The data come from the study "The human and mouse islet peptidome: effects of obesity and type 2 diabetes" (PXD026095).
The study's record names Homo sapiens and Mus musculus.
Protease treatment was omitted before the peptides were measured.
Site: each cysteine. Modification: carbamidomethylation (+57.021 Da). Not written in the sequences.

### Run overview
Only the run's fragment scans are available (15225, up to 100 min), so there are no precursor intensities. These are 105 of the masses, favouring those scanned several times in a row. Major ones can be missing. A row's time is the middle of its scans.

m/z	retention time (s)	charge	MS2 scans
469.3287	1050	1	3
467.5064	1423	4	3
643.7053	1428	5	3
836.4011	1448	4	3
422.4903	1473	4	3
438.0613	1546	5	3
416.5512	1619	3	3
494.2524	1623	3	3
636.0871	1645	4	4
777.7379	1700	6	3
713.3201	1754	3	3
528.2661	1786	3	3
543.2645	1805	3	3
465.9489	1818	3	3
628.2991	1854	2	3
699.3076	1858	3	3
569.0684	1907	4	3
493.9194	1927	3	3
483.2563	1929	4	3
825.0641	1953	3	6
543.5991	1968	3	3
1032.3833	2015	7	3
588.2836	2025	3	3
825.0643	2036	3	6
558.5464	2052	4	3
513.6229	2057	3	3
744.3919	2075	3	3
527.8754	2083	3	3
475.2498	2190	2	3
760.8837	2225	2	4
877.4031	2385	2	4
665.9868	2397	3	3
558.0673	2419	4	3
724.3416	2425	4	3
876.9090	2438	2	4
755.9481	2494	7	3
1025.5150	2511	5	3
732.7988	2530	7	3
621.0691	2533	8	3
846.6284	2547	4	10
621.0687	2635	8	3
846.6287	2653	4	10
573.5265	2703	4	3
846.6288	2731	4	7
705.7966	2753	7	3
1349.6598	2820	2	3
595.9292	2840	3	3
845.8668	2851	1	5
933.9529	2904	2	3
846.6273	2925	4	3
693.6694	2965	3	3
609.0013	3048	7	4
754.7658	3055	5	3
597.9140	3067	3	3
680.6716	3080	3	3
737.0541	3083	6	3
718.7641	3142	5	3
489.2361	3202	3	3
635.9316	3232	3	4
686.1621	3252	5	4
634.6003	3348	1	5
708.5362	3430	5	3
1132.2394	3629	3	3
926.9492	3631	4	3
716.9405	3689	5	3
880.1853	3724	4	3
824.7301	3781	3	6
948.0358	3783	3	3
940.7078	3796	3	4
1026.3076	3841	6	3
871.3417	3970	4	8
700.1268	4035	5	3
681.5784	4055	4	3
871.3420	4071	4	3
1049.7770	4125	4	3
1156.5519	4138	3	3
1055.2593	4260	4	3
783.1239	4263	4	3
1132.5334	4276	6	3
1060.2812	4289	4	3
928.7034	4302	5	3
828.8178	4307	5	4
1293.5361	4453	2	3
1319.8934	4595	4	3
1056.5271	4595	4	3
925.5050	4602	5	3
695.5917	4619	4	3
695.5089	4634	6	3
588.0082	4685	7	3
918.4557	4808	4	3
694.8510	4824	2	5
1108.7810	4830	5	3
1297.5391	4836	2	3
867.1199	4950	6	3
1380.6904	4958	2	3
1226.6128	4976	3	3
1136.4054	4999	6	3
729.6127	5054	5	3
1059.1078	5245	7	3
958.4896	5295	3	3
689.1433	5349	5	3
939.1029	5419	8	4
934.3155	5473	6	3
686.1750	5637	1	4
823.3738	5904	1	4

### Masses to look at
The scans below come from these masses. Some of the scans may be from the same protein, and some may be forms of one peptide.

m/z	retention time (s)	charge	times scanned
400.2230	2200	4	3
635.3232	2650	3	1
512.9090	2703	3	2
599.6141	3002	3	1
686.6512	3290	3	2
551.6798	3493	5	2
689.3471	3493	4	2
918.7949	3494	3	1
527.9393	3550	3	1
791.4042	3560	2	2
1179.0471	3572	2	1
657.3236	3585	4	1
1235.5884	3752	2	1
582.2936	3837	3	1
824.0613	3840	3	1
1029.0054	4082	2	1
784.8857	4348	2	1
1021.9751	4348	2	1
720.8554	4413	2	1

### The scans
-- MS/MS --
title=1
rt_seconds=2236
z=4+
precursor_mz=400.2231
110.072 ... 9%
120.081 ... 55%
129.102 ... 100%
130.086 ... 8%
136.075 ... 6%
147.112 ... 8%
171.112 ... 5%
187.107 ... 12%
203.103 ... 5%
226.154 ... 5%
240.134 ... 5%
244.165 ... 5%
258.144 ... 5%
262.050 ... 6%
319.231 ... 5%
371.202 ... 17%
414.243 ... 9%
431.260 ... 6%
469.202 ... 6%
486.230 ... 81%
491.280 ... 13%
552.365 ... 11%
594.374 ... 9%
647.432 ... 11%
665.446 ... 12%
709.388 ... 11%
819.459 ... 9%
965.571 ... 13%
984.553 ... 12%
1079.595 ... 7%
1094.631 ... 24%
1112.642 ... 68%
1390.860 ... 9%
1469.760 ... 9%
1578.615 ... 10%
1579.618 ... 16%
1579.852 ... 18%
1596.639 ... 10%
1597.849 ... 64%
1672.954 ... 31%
Proposed peptides:
1. RVDDFKKAFSKEK (high)
Annotation:
| m/z | ion |
|---|---|
| 147.112 | y1 |
| 491.280 | y4 |
| 709.388 | y6 |
| 965.571 | y8 |
| 1112.642 | y9 |
| 371.202 | b3 |
| 486.230 | b4 |
| 129.102 | y1-H2O |
| 130.086 | y1-NH3 |
| 258.144 | y2-H2O |
| 1094.631 | y9-H2O |
| 120.081 | b2-NH3++ |
| 469.202 | b4-NH3 |

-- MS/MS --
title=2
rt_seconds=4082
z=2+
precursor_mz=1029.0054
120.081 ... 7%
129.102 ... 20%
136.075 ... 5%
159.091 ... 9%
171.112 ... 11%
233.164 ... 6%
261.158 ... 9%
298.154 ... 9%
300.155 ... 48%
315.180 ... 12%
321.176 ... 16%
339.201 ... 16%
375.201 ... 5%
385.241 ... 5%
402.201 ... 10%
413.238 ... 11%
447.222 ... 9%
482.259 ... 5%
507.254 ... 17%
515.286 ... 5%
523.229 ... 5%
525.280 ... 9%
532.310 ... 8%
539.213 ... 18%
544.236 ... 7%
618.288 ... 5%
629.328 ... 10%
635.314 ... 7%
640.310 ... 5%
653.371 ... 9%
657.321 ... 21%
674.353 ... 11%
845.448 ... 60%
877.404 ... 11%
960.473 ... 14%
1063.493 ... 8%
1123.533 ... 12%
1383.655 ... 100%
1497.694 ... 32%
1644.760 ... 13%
Proposed peptides:
1. LGELFNPYYDPLQWKSS (high)
Annotation:
| m/z | ion |
|---|---|
| 321.176 | y3 |
| 507.254 | y4 |
| 635.314 | y5 |
| 845.448 | y7 |
| 960.473 | y8 |
| 1123.533 | y9 |
| 1383.655 | y11 |
| 1497.694 | y12 |
| 1644.760 | y13 |
| 171.112 | b2 |
| 300.155 | b3 |
| 413.238 | b4 |
| 674.353 | b6 |
| 618.288 | y5-NH3 |
| 657.321 | b6-NH3 |
| 385.241 | a4 |
| 233.164 | int LF-CO |
| 261.158 | int LF |
| 315.180 | int WK |
| 339.201 | int PLQ |
| 375.201 | int LFN |
| 447.222 | int GELF |
| 525.280 | int PLQW |
| 539.213 | int PYYD |
| 653.371 | int PLQWK |
| 120.081 | Imm-F |
| 136.075 | Imm-Y |
| 159.091 | Imm-W |

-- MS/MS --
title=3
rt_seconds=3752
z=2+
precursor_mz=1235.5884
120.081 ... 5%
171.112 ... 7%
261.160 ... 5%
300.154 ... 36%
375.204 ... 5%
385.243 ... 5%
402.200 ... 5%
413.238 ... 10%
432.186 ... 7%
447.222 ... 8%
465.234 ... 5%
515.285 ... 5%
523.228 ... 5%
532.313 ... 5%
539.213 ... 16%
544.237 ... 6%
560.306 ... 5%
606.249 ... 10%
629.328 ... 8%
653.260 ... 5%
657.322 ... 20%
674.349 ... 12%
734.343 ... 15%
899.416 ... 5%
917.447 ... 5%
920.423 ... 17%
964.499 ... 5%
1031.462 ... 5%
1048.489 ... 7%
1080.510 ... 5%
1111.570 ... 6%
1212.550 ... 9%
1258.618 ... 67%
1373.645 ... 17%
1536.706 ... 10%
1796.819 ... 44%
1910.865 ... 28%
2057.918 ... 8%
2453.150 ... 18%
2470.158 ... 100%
Compared with scan 2, the neutral mass is about 413.17 Da heavier. Shared peaks include that scan's b2, b3, b4 and b6. Moved by the same mass: that scan's y3 to 734.343 (y6 here), y4 to 920.423 (y7 here), y5 to 1048.489 (y8 here), y7 to 1258.618 (y10 here), y8 to 1373.645 (y11 here).
Proposed peptides:
1. LGELFNPYYDPLQWKSSHFE (high)
Annotation:
| m/z | ion |
|---|---|
| 432.186 | y3 |
| 606.249 | y5 |
| 734.343 | y6 |
| 920.423 | y7 |
| 1048.489 | y8 |
| 1258.618 | y10 |
| 1373.645 | y11 |
| 1536.706 | y12 |
| 1796.819 | y14 |
| 1910.865 | y15 |
| 2057.918 | y16 |
| 171.112 | b2 |
| 300.154 | b3 |
| 413.238 | b4 |
| 560.306 | b5 |
| 674.349 | b6 |
| 1212.550 | b10 |
| 1031.462 | y8-NH3 |
| 657.322 | b6-NH3 |
| 385.243 | a4 |
| 532.313 | a5 |
| 2470.158 | prec |
| 261.160 | int LF |
| 375.204 | int LFN |
| 447.222 | int GELF |
| 539.213 | int PYYD |
| 120.081 | Imm-F |

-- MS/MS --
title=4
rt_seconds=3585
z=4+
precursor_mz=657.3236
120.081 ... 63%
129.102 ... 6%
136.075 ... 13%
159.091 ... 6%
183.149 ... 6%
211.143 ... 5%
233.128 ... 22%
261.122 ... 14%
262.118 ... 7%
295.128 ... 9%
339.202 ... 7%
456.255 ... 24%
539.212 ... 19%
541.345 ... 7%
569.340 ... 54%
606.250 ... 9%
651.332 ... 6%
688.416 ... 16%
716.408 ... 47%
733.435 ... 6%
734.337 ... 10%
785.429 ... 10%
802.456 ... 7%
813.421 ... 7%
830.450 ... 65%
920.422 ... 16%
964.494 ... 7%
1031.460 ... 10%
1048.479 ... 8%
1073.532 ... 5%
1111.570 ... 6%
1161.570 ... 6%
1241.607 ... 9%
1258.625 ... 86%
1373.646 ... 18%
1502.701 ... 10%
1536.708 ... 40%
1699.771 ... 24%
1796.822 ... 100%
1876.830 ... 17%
Against scan 3, the neutral mass is about 156.10 Da heavier. Recurring here: that scan's y5, y7, y8, y10, y11, y12 and y14. Shifted by that mass: that scan's b3 to 456.255 (b4 here), b4 to 569.340 (b5 here), b5 to 716.408 (b6 here), b6 to 830.450 (b7 here).
Proposed peptides:
1. RLGELFNPYYDPLQWKSSHFE (high)
Annotation:
| m/z | ion |
|---|---|
| 295.128 | y2 |
| 606.250 | y5 |
| 920.422 | y7 |
| 1048.479 | y8 |
| 1161.570 | y9 |
| 1258.625 | y10 |
| 1373.646 | y11 |
| 1536.708 | y12 |
| 1699.771 | y13 |
| 1796.822 | y14 |
| 456.255 | b4 |
| 569.340 | b5 |
| 716.408 | b6 |
| 830.450 | b7 |
| 1031.460 | y8-NH3 |
| 813.421 | b7-NH3 |
| 1073.532 | b9-NH3 |
| 541.345 | a5 |
| 688.416 | a6 |
| 802.456 | a7 |
| 183.149 | int PL-CO |
| 211.143 | int PL |
| 233.128 | int PY-CO |
| 261.122 | int PY |
| 262.118 | int FN |
| 339.202 | int PLQ |
| 539.212 | int PYYD |
| 120.081 | Imm-F |
| 136.075 | Imm-Y |
| 159.091 | Imm-W |

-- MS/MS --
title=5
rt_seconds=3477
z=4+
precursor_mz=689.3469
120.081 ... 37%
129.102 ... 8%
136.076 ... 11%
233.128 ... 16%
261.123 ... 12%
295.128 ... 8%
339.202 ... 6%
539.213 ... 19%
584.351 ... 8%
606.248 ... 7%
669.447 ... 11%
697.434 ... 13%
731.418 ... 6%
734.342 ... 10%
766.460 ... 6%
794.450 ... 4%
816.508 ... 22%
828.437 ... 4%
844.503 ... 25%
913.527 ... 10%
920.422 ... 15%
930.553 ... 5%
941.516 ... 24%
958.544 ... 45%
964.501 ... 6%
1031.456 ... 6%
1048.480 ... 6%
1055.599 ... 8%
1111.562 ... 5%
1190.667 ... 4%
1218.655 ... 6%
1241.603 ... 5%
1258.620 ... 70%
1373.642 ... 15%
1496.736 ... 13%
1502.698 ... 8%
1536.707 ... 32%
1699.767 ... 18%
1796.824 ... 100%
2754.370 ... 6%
Relative to scan 4, this peptide measures about 128.09 Da heavier. Recurring here: that scan's y5, y7, y8, y10, y11, y12, y13 and y14. Moved by the same mass: scan 4's b4 to 584.351 (b5 here), b5 to 697.434 (b6 here), b6 to 844.503 (b7 here), b7 to 958.544 (b8 here).
Proposed peptides:
1. KRLGELFNPYYDPLQWKSSHFE (high)
Annotation:
| m/z | ion |
|---|---|
| 295.128 | y2 |
| 606.248 | y5 |
| 734.342 | y6 |
| 920.422 | y7 |
| 1048.480 | y8 |
| 1258.620 | y10 |
| 1373.642 | y11 |
| 1536.707 | y12 |
| 1699.767 | y13 |
| 1796.824 | y14 |
| 584.351 | b5 |
| 697.434 | b6 |
| 844.503 | b7 |
| 958.544 | b8 |
| 1055.599 | b9 |
| 1218.655 | b10 |
| 1496.736 | b12 |
| 1031.456 | y8-NH3 |
| 1241.603 | y10-NH3 |
| 941.516 | b8-NH3 |
| 816.508 | a7 |
| 930.553 | a8 |
| 1190.667 | a10 |
| 2754.370 | prec |
| 233.128 | int PY-CO |
| 261.123 | int PY |
| 339.202 | int PLQ |
| 539.213 | int PYYD |
| 120.081 | Imm-F |
| 136.076 | Imm-Y |

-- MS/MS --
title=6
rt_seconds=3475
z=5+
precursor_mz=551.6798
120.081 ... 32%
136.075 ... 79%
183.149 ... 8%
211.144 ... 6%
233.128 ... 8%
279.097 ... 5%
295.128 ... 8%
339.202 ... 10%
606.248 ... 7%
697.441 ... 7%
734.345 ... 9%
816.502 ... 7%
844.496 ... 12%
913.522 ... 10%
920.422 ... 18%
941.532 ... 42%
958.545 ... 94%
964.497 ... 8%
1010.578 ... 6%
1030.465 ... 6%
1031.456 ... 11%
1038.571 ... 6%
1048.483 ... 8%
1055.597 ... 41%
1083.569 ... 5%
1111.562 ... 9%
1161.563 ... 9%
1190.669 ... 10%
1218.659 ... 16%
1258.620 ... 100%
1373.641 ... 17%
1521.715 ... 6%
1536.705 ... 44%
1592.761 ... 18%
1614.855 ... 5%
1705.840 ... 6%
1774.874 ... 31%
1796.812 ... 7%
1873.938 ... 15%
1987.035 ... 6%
Same neutral mass as scan 5, in a different charge state and at about the same time. Shared peaks include that scan's y5, y6, y7, y8, y10, y11, y12 and y14.
Proposed peptides:
1. KRLGELFNPYYDPLQWKSSHFE (high)
Annotation:
| m/z | ion |
|---|---|
| 295.128 | y2 |
| 606.248 | y5 |
| 734.345 | y6 |
| 920.422 | y7 |
| 1048.483 | y8 |
| 1161.563 | y9 |
| 1258.620 | y10 |
| 1373.641 | y11 |
| 1536.705 | y12 |
| 1796.812 | y14 |
| 697.441 | b6 |
| 844.496 | b7 |
| 958.545 | b8 |
| 1055.597 | b9 |
| 1218.659 | b10 |
| 1030.465 | y8-H2O |
| 1031.456 | y8-NH3 |
| 1038.571 | b9-NH3 |
| 816.502 | a7 |
| 1190.669 | a10 |
| 183.149 | int PL-CO |
| 211.144 | int PL |
| 279.097 | int YD |
| 339.202 | int PLQ |
| 120.081 | Imm-F |
| 136.075 | Imm-Y |

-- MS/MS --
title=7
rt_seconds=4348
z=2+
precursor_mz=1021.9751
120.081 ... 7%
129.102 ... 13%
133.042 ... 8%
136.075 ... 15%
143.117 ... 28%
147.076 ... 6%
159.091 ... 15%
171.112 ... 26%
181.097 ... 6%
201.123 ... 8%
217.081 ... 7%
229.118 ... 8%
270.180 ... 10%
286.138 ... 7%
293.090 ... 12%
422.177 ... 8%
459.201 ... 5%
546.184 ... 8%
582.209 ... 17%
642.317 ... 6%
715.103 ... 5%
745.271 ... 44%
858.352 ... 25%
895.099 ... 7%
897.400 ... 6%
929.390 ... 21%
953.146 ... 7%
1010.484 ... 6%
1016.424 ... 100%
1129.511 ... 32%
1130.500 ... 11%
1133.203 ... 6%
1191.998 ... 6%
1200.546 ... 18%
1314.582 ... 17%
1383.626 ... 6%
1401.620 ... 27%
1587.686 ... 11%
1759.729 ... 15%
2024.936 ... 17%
Proposed peptides:
1. GILGDWSNAISALYCRCS (high)
Annotation:
| m/z | ion |
|---|---|
| 422.177 | y3 |
| 582.209 | y4 |
| 745.271 | y5 |
| 858.352 | y6 |
| 929.390 | y7 |
| 1016.424 | y8 |
| 1129.511 | y9 |
| 1200.546 | y10 |
| 1314.582 | y11 |
| 1401.620 | y12 |
| 1587.686 | y13 |
| 1759.729 | y15 |
| 171.112 | b2 |
| 642.317 | b6 |
| 1383.626 | y12-H2O |
| 897.400 | b9-NH3 |
| 1010.484 | b10-NH3 |
| 143.117 | a2 |
| 201.123 | int IS |
| 286.138 | int LGD |
| 133.042 | Imm-C(cam) |
| 136.075 | Imm-Y |
| 159.091 | Imm-W |

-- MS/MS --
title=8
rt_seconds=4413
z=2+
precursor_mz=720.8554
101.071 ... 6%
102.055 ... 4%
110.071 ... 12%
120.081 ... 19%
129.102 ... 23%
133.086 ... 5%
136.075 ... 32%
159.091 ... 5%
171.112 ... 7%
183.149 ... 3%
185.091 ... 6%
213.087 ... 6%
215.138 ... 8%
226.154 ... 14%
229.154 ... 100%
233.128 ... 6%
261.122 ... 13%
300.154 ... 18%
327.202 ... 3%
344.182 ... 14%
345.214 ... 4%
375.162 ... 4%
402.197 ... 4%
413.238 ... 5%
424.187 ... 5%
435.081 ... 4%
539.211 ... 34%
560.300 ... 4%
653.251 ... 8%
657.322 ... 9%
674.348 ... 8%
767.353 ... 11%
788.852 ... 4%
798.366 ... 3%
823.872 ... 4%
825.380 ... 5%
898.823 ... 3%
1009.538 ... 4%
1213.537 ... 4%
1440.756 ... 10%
Relative to scan 2, this peptide measures about 616.30 Da lighter. Shared peaks include scan 2's b2, b3, b4 and b6. Shifted by that mass: that scan's y7 to 229.154 (y2 here), y8 to 344.182 (y3 here), y11 to 767.353 (y6 here).
Proposed peptides:
1. LGELFNPYYDPL (high)
Annotation:
| m/z | ion |
|---|---|
| 229.154 | y2 |
| 344.182 | y3 |
| 767.353 | y6 |
| 171.112 | b2 |
| 300.154 | b3 |
| 413.238 | b4 |
| 560.300 | b5 |
| 674.348 | b6 |
| 657.322 | b6-NH3 |
| 185.091 | int DP-CO |
| 213.087 | int DP |
| 233.128 | int PY-CO |
| 261.122 | int PY |
| 375.162 | int NPY |
| 424.187 | int PYY |
| 539.211 | int PYYD |
| 102.055 | Imm-E |
| 120.081 | Imm-F |
| 136.075 | Imm-Y |

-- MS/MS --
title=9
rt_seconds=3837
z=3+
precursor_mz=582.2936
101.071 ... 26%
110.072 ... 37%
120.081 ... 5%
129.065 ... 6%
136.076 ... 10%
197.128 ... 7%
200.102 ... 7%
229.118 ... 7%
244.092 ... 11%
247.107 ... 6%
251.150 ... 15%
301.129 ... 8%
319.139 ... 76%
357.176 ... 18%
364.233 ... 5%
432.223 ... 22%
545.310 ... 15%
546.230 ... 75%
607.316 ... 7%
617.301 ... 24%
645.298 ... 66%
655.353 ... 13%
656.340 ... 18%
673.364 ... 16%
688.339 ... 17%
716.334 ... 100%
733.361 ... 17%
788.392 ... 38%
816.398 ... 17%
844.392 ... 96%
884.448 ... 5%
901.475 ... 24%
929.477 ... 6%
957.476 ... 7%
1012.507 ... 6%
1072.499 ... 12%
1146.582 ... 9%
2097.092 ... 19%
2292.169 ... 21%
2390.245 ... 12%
Proposed peptides:
1. [Gln->pyro-Glu]-QYDRVAQLDQLLHY (high)
Annotation:
| m/z | ion |
|---|---|
| 319.139 | y2 |
| 432.223 | y3 |
| 545.310 | y4 |
| 673.364 | y5 |
| 788.392 | y6 |
| 901.475 | y7 |
| 546.230 | b4 |
| 645.298 | b5 |
| 716.334 | b6 |
| 844.392 | b7 |
| 957.476 | b8 |
| 1072.499 | b9 |
| 301.129 | y2-H2O |
| 656.340 | y5-NH3 |
| 884.448 | y7-NH3 |
| 1012.507 | y8-NH3 |
| 247.107 | a2 |
| 617.301 | a5 |
| 688.339 | a6 |
| 816.398 | a7 |
| 929.477 | a8 |
| 200.102 | int AQ |
| 229.118 | int LD |
| 244.092 | int DQ |
| 251.150 | int LH |
| 357.176 | int QLD |
| 364.233 | int LLH |
| 101.071 | Imm-Q |
| 110.072 | Imm-H |
| 136.076 | Imm-Y |

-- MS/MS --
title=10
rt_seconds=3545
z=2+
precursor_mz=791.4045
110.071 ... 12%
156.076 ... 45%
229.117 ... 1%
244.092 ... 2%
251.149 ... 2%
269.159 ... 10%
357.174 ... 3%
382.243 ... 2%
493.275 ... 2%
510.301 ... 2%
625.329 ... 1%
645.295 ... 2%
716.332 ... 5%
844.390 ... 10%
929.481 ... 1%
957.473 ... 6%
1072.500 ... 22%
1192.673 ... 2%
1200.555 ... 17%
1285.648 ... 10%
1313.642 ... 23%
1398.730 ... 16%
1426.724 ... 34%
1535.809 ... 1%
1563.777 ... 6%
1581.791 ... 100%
Compared with scan 9, the neutral mass is about 163.06 Da lighter. The peaks in common include scan 9's b5, b6, b7, b8 and b9. Moved by the same mass: that scan's y2 to 156.076 (y1 here), y3 to 269.159 (y2 here), y4 to 382.243 (y3 here), y5 to 510.301 (y4 here), y6 to 625.329 (y5 here).
Proposed peptides:
1. [Gln->pyro-Glu]-QYDRVAQLDQLLH (high)
Annotation:
| m/z | ion |
|---|---|
| 156.076 | y1 |
| 269.159 | y2 |
| 382.243 | y3 |
| 510.301 | y4 |
| 625.329 | y5 |
| 1192.673 | y10 |
| 645.295 | b5 |
| 716.332 | b6 |
| 844.390 | b7 |
| 957.473 | b8 |
| 1072.500 | b9 |
| 1200.555 | b10 |
| 1313.642 | b11 |
| 1426.724 | b12 |
| 251.149 | y2-H2O |
| 493.275 | y4-NH3 |
| 929.481 | a8 |
| 1285.648 | a11 |
| 1398.730 | a12 |
| 1581.791 | prec |
| 229.117 | int LD |
| 244.092 | int DQ |
| 357.174 | int QLD |
| 110.071 | Imm-H |

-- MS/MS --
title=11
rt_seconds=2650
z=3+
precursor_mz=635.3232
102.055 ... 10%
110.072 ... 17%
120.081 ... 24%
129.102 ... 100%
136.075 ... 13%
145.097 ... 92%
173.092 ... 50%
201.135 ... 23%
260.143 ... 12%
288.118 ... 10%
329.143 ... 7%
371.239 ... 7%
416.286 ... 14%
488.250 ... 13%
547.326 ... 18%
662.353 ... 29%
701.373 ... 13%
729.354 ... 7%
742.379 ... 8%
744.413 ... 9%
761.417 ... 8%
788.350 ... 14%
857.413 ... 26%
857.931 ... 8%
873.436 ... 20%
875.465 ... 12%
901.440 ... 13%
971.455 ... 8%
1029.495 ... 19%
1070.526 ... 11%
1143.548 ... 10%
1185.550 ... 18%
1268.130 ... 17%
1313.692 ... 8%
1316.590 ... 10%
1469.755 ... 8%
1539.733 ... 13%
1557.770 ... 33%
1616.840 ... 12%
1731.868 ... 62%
Proposed peptides:
1. TADETRNLQNVDMKIGV (high)
Annotation:
| m/z | ion |
|---|---|
| 416.286 | y4 |
| 547.326 | y5 |
| 662.353 | y6 |
| 761.417 | y7 |
| 875.465 | y8 |
| 1616.840 | y14 |
| 1731.868 | y15 |
| 173.092 | b2 |
| 288.118 | b3 |
| 788.350 | b7 |
| 901.440 | b8 |
| 1029.495 | b9 |
| 857.931 | y15-NH3++ |
| 329.143 | b6-NH3++ |
| 145.097 | a2 |
| 873.436 | a8 |
| 260.143 | int MK |
| 488.250 | int DMKI |
| 102.055 | Imm-E |

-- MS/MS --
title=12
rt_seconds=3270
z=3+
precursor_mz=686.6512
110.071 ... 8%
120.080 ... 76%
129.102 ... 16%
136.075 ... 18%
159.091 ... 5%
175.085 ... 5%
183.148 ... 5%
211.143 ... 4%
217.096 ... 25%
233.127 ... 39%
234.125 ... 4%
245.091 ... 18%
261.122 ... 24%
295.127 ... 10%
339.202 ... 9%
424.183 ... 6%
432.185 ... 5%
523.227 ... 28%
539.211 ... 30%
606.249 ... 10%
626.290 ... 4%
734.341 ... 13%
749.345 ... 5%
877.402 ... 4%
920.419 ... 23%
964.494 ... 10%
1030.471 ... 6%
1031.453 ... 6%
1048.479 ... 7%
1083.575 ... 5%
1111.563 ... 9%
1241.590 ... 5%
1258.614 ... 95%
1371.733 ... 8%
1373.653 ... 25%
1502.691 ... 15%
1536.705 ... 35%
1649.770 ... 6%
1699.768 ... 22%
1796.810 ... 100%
Relative to scan 3, this peptide measures about 412.23 Da lighter. Recurring here: scan 3's y3, y5, y6, y7, y8, y10, y12 and y14.
Proposed peptides:
1. FNPYYDPLQWKSSHFE (high)
Annotation:
| m/z | ion |
|---|---|
| 295.127 | y2 |
| 432.185 | y3 |
| 606.249 | y5 |
| 734.341 | y6 |
| 920.419 | y7 |
| 1048.479 | y8 |
| 1258.614 | y10 |
| 1536.705 | y12 |
| 1699.768 | y13 |
| 1796.810 | y14 |
| 1030.471 | y8-H2O |
| 1031.453 | y8-NH3 |
| 1241.590 | y10-NH3 |
| 245.091 | b2-NH3 |
| 234.125 | a2 |
| 183.148 | int PL-CO |
| 211.143 | int PL |
| 233.127 | int PY-CO |
| 261.122 | int PY |
| 339.202 | int PLQ |
| 424.183 | int PYY |
| 539.211 | int PYYD |
| 749.345 | int PYYDPL |
| 110.071 | Imm-H |
| 120.080 | Imm-F |
| 136.075 | Imm-Y |
| 159.091 | Imm-W |

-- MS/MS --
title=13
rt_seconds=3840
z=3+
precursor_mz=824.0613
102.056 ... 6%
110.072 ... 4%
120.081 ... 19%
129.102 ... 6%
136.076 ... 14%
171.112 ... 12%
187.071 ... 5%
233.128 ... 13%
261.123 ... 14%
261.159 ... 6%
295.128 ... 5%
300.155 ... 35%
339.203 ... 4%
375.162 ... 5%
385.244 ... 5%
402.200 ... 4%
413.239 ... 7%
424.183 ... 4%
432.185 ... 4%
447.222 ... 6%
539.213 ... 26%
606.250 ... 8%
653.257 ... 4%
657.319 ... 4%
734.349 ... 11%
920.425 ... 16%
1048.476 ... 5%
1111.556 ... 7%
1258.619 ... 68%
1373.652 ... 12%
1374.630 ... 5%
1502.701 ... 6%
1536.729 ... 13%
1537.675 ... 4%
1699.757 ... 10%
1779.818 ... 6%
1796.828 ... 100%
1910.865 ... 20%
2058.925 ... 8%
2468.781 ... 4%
Same neutral mass as scan 3, in a different charge state. Recurring here: that scan's y5, y6, y7, y8, y10, y11, y14 and y15.
Proposed peptides:
1. LGELFNPYYDPLQWKSSHFE (high)
Annotation:
| m/z | ion |
|---|---|
| 295.128 | y2 |
| 432.185 | y3 |
| 606.250 | y5 |
| 734.349 | y6 |
| 920.425 | y7 |
| 1048.476 | y8 |
| 1258.619 | y10 |
| 1373.652 | y11 |
| 1699.757 | y13 |
| 1796.828 | y14 |
| 1910.865 | y15 |
| 171.112 | b2 |
| 300.155 | b3 |
| 413.239 | b4 |
| 1779.818 | y14-NH3 |
| 657.319 | b6-NH3 |
| 385.244 | a4 |
| 187.071 | int GE |
| 233.128 | int PY-CO |
| 261.123 | int PY |
| 261.159 | int LF |
| 339.203 | int PLQ |
| 424.183 | int PYY |
| 447.222 | int GELF |
| 539.213 | int PYYD |
| 102.056 | Imm-E |
| 110.072 | Imm-H |
| 120.081 | Imm-F |
| 136.076 | Imm-Y |

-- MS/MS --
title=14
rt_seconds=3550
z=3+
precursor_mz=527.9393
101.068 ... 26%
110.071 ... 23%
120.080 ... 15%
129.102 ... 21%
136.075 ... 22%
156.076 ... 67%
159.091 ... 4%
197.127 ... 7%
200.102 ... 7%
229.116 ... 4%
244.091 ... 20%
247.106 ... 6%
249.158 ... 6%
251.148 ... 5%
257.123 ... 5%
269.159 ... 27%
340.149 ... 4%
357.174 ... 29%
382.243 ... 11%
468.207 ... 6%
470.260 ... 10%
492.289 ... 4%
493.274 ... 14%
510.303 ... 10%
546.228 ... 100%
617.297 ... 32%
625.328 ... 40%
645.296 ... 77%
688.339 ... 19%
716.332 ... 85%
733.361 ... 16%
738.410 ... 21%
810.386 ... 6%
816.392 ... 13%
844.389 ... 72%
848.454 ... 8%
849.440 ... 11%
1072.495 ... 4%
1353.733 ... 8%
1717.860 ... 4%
The same neutral mass as scan 10, in a different charge state and at about the same time. Shared peaks include scan 10's b6, b7, b9, y1, y2, y3, y4 and y5.
Proposed peptides:
1. [Gln->pyro-Glu]-QYDRVAQLDQLLH (high)
Annotation:
| m/z | ion |
|---|---|
| 156.076 | y1 |
| 269.159 | y2 |
| 382.243 | y3 |
| 510.303 | y4 |
| 625.328 | y5 |
| 738.410 | y6 |
| 546.228 | b4 |
| 645.296 | b5 |
| 716.332 | b6 |
| 844.389 | b7 |
| 1072.495 | b9 |
| 251.148 | y2-H2O |
| 492.289 | y4-H2O |
| 493.274 | y4-NH3 |
| 848.454 | y7-H2O |
| 849.440 | y7-NH3 |
| 247.106 | a2 |
| 617.297 | a5 |
| 688.339 | a6 |
| 816.392 | a7 |
| 200.102 | int AQ |
| 229.116 | int LD |
| 244.091 | int DQ |
| 357.174 | int QLD |
| 470.260 | int LDQL |
| 110.071 | Imm-H |
| 136.075 | Imm-Y |

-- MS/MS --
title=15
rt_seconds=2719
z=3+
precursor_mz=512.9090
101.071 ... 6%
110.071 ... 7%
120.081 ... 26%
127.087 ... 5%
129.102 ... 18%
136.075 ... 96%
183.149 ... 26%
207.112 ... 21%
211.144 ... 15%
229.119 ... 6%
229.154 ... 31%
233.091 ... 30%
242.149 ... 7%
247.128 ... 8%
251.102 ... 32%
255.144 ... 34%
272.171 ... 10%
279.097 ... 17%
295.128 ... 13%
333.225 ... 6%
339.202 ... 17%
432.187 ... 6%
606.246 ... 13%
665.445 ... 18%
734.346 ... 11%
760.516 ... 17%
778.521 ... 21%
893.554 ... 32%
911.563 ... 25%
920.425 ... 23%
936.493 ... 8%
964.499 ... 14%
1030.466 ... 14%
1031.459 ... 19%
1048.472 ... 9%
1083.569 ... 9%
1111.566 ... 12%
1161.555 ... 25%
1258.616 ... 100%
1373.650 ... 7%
Compared with scan 12, the neutral mass is about 521.23 Da lighter. Recurring here: that scan's y2, y3, y5, y6, y7, y8 and y10.
Proposed peptides:
1. YDPLQWKSSHFE (high)
Annotation:
| m/z | ion |
|---|---|
| 295.128 | y2 |
| 432.187 | y3 |
| 606.246 | y5 |
| 734.346 | y6 |
| 920.425 | y7 |
| 1048.472 | y8 |
| 1161.555 | y9 |
| 1258.616 | y10 |
| 1373.650 | y11 |
| 279.097 | b2 |
| 1030.466 | y8-H2O |
| 1031.459 | y8-NH3 |
| 251.102 | a2 |
| 183.149 | int PL-CO |
| 211.144 | int PL |
| 242.149 | int LQ |
| 339.202 | int PLQ |
| 101.071 | Imm-Q |
| 110.071 | Imm-H |
| 120.081 | Imm-F |
| 136.075 | Imm-Y |

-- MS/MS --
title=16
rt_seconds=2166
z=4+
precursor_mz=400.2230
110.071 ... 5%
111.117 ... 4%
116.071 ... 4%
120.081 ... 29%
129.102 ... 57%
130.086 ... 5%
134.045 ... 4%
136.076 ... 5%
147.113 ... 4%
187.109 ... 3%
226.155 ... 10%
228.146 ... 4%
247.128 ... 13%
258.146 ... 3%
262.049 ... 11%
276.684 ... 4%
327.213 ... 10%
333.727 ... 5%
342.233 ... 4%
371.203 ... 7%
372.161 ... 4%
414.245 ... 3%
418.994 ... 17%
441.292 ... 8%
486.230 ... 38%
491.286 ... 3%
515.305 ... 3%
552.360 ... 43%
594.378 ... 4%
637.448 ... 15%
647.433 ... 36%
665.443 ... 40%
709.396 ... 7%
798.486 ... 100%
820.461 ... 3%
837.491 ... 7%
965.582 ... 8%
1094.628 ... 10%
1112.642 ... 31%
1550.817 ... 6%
Same precursor as scan 1. Recurring here: that scan's b3, b4, y1, y4, y6, y8 and y9.
Proposed peptides:
1. RVDDFKKAFSKEK (high)
Annotation:
| m/z | ion |
|---|---|
| 147.113 | y1 |
| 491.286 | y4 |
| 709.396 | y6 |
| 837.491 | y7 |
| 965.582 | y8 |
| 1112.642 | y9 |
| 371.203 | b3 |
| 486.230 | b4 |
| 129.102 | y1-H2O |
| 130.086 | y1-NH3 |
| 258.146 | y2-H2O |
| 820.461 | y7-NH3 |
| 1094.628 | y9-H2O |
| 120.081 | b2-NH3++ |

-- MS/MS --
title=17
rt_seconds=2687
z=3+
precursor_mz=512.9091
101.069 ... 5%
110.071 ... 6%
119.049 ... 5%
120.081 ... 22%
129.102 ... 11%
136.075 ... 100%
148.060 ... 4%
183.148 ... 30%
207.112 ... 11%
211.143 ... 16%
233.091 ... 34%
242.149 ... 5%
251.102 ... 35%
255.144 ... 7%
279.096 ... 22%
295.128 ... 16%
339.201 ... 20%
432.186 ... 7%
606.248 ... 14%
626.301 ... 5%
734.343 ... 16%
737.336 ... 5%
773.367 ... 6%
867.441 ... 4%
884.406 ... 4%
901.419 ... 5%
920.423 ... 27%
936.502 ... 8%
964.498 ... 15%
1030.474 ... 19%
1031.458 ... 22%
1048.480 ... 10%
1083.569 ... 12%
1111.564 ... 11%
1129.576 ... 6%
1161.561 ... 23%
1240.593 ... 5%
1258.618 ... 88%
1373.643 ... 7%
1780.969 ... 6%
The same precursor as scan 15. The peaks in common include scan 15's y3, y5, y6, y7, y8, y9, y10 and y11.
Proposed peptides:
1. YDPLQWKSSHFE (high)
Annotation:
| m/z | ion |
|---|---|
| 148.060 | y1 |
| 295.128 | y2 |
| 432.186 | y3 |
| 606.248 | y5 |
| 734.343 | y6 |
| 920.423 | y7 |
| 1048.480 | y8 |
| 1161.561 | y9 |
| 1258.618 | y10 |
| 1373.643 | y11 |
| 279.096 | b2 |
| 1030.474 | y8-H2O |
| 1031.458 | y8-NH3 |
| 251.102 | a2 |
| 183.148 | int PL-CO |
| 211.143 | int PL |
| 242.149 | int LQ |
| 339.201 | int PLQ |
| 110.071 | Imm-H |
| 120.081 | Imm-F |
| 136.075 | Imm-Y |

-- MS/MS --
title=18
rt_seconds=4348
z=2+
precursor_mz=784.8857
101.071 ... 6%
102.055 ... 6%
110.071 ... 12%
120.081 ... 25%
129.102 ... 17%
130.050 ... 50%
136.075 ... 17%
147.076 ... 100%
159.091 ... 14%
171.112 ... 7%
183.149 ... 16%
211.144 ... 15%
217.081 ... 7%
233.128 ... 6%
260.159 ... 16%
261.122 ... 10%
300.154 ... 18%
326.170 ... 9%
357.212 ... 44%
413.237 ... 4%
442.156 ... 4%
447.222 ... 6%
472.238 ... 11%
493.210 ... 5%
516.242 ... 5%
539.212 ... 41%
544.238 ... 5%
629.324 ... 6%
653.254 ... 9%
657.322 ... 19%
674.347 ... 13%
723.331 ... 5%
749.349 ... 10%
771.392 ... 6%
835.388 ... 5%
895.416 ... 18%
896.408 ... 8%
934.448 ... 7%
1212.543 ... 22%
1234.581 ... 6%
Against scan 8, the neutral mass is about 128.06 Da heavier. Recurring here: that scan's b2, b3, b4 and b6. Moved by the same mass: that scan's y2 to 357.212 (y3 here), y3 to 472.238 (y4 here), y6 to 895.416 (y7 here).
Proposed peptides:
1. LGELFNPYYDPLQ (high)
Annotation:
| m/z | ion |
|---|---|
| 147.076 | y1 |
| 260.159 | y2 |
| 357.212 | y3 |
| 472.238 | y4 |
| 895.416 | y7 |
| 171.112 | b2 |
| 300.154 | b3 |
| 413.237 | b4 |
| 674.347 | b6 |
| 1212.543 | b10 |
| 130.050 | y1-NH3 |
| 657.322 | b6-NH3 |
| 183.149 | int PL-CO |
| 211.144 | int PL |
| 233.128 | int PY-CO |
| 261.122 | int PY |
| 326.170 | int DPL |
| 442.156 | int YYD |
| 447.222 | int GELF |
| 539.212 | int PYYD |
| 749.349 | int PYYDPL |
| 101.071 | Imm-Q |
| 102.055 | Imm-E |
| 120.081 | Imm-F |
| 136.075 | Imm-Y |

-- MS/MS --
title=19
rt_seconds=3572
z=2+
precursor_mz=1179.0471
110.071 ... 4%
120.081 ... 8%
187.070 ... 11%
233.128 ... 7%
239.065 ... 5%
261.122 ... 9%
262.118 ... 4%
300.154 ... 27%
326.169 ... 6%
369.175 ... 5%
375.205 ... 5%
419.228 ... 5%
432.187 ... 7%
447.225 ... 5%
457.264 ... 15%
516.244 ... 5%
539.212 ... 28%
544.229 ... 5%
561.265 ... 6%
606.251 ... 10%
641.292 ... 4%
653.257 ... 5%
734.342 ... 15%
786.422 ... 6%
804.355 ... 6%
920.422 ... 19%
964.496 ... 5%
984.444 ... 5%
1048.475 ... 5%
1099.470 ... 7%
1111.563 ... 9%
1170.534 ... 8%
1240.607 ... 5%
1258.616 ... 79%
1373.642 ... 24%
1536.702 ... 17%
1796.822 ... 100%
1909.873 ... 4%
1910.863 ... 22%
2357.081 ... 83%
Compared with scan 13, the neutral mass is about 113.08 Da lighter. Recurring here: that scan's y5, y6, y7, y8, y10, y11, y14 and y15. Shifted by that mass: that scan's b3 to 187.070 (b2 here), b4 to 300.154 (b3 here).
Proposed peptides:
1. GELFNPYYDPLQWKSSHFE (high)
Annotation:
| m/z | ion |
|---|---|
| 432.187 | y3 |
| 606.251 | y5 |
| 734.342 | y6 |
| 920.422 | y7 |
| 1048.475 | y8 |
| 1258.616 | y10 |
| 1373.642 | y11 |
| 1536.702 | y12 |
| 1796.822 | y14 |
| 1910.863 | y15 |
| 187.070 | b2 |
| 300.154 | b3 |
| 447.225 | b4 |
| 561.265 | b5 |
| 984.444 | b8 |
| 1099.470 | b9 |
| 1240.607 | y10-H2O |
| 641.292 | b6-NH3 |
| 804.355 | b7-NH3 |
| 419.228 | a4 |
| 1170.534 | prec-NH3++ |
| 2357.081 | prec |
| 233.128 | int PY-CO |
| 261.122 | int PY |
| 262.118 | int FN |
| 326.169 | int DPL |
| 539.212 | int PYYD |
| 110.071 | Imm-H |
| 120.081 | Imm-F |

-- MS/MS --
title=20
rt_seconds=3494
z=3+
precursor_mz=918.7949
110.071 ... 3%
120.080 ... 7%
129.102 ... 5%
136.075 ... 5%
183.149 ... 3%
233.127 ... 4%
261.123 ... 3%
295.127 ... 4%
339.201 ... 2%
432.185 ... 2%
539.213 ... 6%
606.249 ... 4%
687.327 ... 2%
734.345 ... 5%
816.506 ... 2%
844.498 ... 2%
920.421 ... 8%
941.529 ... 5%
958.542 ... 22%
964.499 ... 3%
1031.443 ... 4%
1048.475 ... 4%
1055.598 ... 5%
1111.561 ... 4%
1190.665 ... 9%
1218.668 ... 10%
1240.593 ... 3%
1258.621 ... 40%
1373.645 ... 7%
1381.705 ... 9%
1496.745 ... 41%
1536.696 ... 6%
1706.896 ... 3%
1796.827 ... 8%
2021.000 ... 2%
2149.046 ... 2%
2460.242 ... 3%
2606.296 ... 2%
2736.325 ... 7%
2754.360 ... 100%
The same neutral mass as scan 6, at another charge and at about the same time. Shared peaks include scan 6's y5, y6, y7, y8, y10, y11, y12 and y14.
Proposed peptides:
1. KRLGELFNPYYDPLQWKSSHFE (high)
Annotation:
| m/z | ion |
|---|---|
| 295.127 | y2 |
| 432.185 | y3 |
| 606.249 | y5 |
| 734.345 | y6 |
| 920.421 | y7 |
| 1048.475 | y8 |
| 1258.621 | y10 |
| 1373.645 | y11 |
| 687.327 | y11++ |
| 1536.696 | y12 |
| 1796.827 | y14 |
| 844.498 | b7 |
| 958.542 | b8 |
| 1055.598 | b9 |
| 1218.668 | b10 |
| 1381.705 | b11 |
| 1496.745 | b12 |
| 1706.896 | b14 |
| 2021.000 | b16 |
| 2460.242 | b20 |
| 1031.443 | y8-NH3 |
| 1240.593 | y10-H2O |
| 941.529 | b8-NH3 |
| 816.506 | a7 |
| 1190.665 | a10 |
| 2754.360 | prec |
| 233.127 | int PY-CO |
| 261.123 | int PY |
| 339.201 | int PLQ |
| 539.213 | int PYYD |
| 110.071 | Imm-H |
| 120.080 | Imm-F |
| 136.075 | Imm-Y |

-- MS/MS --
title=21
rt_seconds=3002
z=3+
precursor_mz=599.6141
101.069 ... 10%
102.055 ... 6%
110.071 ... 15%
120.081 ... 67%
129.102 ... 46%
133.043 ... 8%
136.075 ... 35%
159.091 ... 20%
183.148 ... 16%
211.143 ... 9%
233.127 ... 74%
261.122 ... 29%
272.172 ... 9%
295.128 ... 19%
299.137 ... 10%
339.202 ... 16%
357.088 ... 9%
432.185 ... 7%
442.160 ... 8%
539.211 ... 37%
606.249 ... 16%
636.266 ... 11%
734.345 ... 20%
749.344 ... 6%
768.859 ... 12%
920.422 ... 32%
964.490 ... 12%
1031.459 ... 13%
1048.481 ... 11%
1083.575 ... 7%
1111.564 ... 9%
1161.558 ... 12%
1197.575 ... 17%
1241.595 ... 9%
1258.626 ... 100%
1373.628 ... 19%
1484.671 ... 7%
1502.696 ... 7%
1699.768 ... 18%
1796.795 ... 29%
Relative to scan 17, this peptide measures about 260.12 Da heavier. The peaks in common include that scan's y3, y5, y6, y7, y8, y9, y10 and y11. Shifted by that mass: scan 17's b2 to 539.211 (b4 here).
Proposed peptides:
1. PYYDPLQWKSSHFE (high)
Annotation:
| m/z | ion |
|---|---|
| 295.128 | y2 |
| 432.185 | y3 |
| 606.249 | y5 |
| 734.345 | y6 |
| 920.422 | y7 |
| 1048.481 | y8 |
| 1161.558 | y9 |
| 1258.626 | y10 |
| 1373.628 | y11 |
| 768.859 | y12++ |
| 1699.768 | y13 |
| 261.122 | b2 |
| 539.211 | b4 |
| 636.266 | b5 |
| 749.344 | b6 |
| 1502.696 | b12 |
| 1031.459 | y8-NH3 |
| 1241.595 | y10-NH3 |
| 1484.671 | b12-H2O |
| 233.127 | a2 |
| 183.148 | int PL-CO |
| 211.143 | int PL |
| 339.202 | int PLQ |
| 442.160 | int YYD |
| 101.069 | Imm-Q |
| 102.055 | Imm-E |
| 110.071 | Imm-H |
| 120.081 | Imm-F |
| 136.075 | Imm-Y |
| 159.091 | Imm-W |

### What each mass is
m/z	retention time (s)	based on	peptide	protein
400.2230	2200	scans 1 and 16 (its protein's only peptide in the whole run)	RVDDFKKAFSKEK	CAVIN1 (rests on one peptide)
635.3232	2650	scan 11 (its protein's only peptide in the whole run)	TADETRNLQNVDMKIGV	CD44 (rests on one peptide)
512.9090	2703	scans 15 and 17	YDPLQWKSSHFE	CHGB
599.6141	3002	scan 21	PYYDPLQWKSSHFE	CHGB
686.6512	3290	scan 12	FNPYYDPLQWKSSHFE	CHGB
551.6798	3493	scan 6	KRLGELFNPYYDPLQWKSSHFE	CHGB
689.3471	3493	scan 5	KRLGELFNPYYDPLQWKSSHFE	CHGB
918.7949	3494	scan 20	KRLGELFNPYYDPLQWKSSHFE	CHGB
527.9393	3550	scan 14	[Gln->pyro-Glu]-QYDRVAQLDQLLH	CHGB
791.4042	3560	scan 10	[Gln->pyro-Glu]-QYDRVAQLDQLLH	CHGB
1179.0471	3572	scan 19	GELFNPYYDPLQWKSSHFE	CHGB
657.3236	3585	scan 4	RLGELFNPYYDPLQWKSSHFE	CHGB
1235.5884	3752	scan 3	LGELFNPYYDPLQWKSSHFE	CHGB
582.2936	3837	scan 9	[Gln->pyro-Glu]-QYDRVAQLDQLLHY	CHGB
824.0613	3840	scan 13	LGELFNPYYDPLQWKSSHFE	CHGB
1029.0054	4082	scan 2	LGELFNPYYDPLQWKSS	CHGB
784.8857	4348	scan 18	LGELFNPYYDPLQ	CHGB
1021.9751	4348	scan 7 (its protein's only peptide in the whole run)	GILGDWSNAISALYCRCS	SYCN (rests on one peptide)
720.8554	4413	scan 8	LGELFNPYYDPL	CHGB

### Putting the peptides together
- Scans 2, 3, 4, 5, 6, 8, 9, 10, 12, 13, 14, 15, 17, 18, 19, 20 and 21: 12 peptides of Secretogranin-1 (CHGB, P05060, Homo sapiens). These scans cover residues 516-537 and 600-613 of its 677 residues.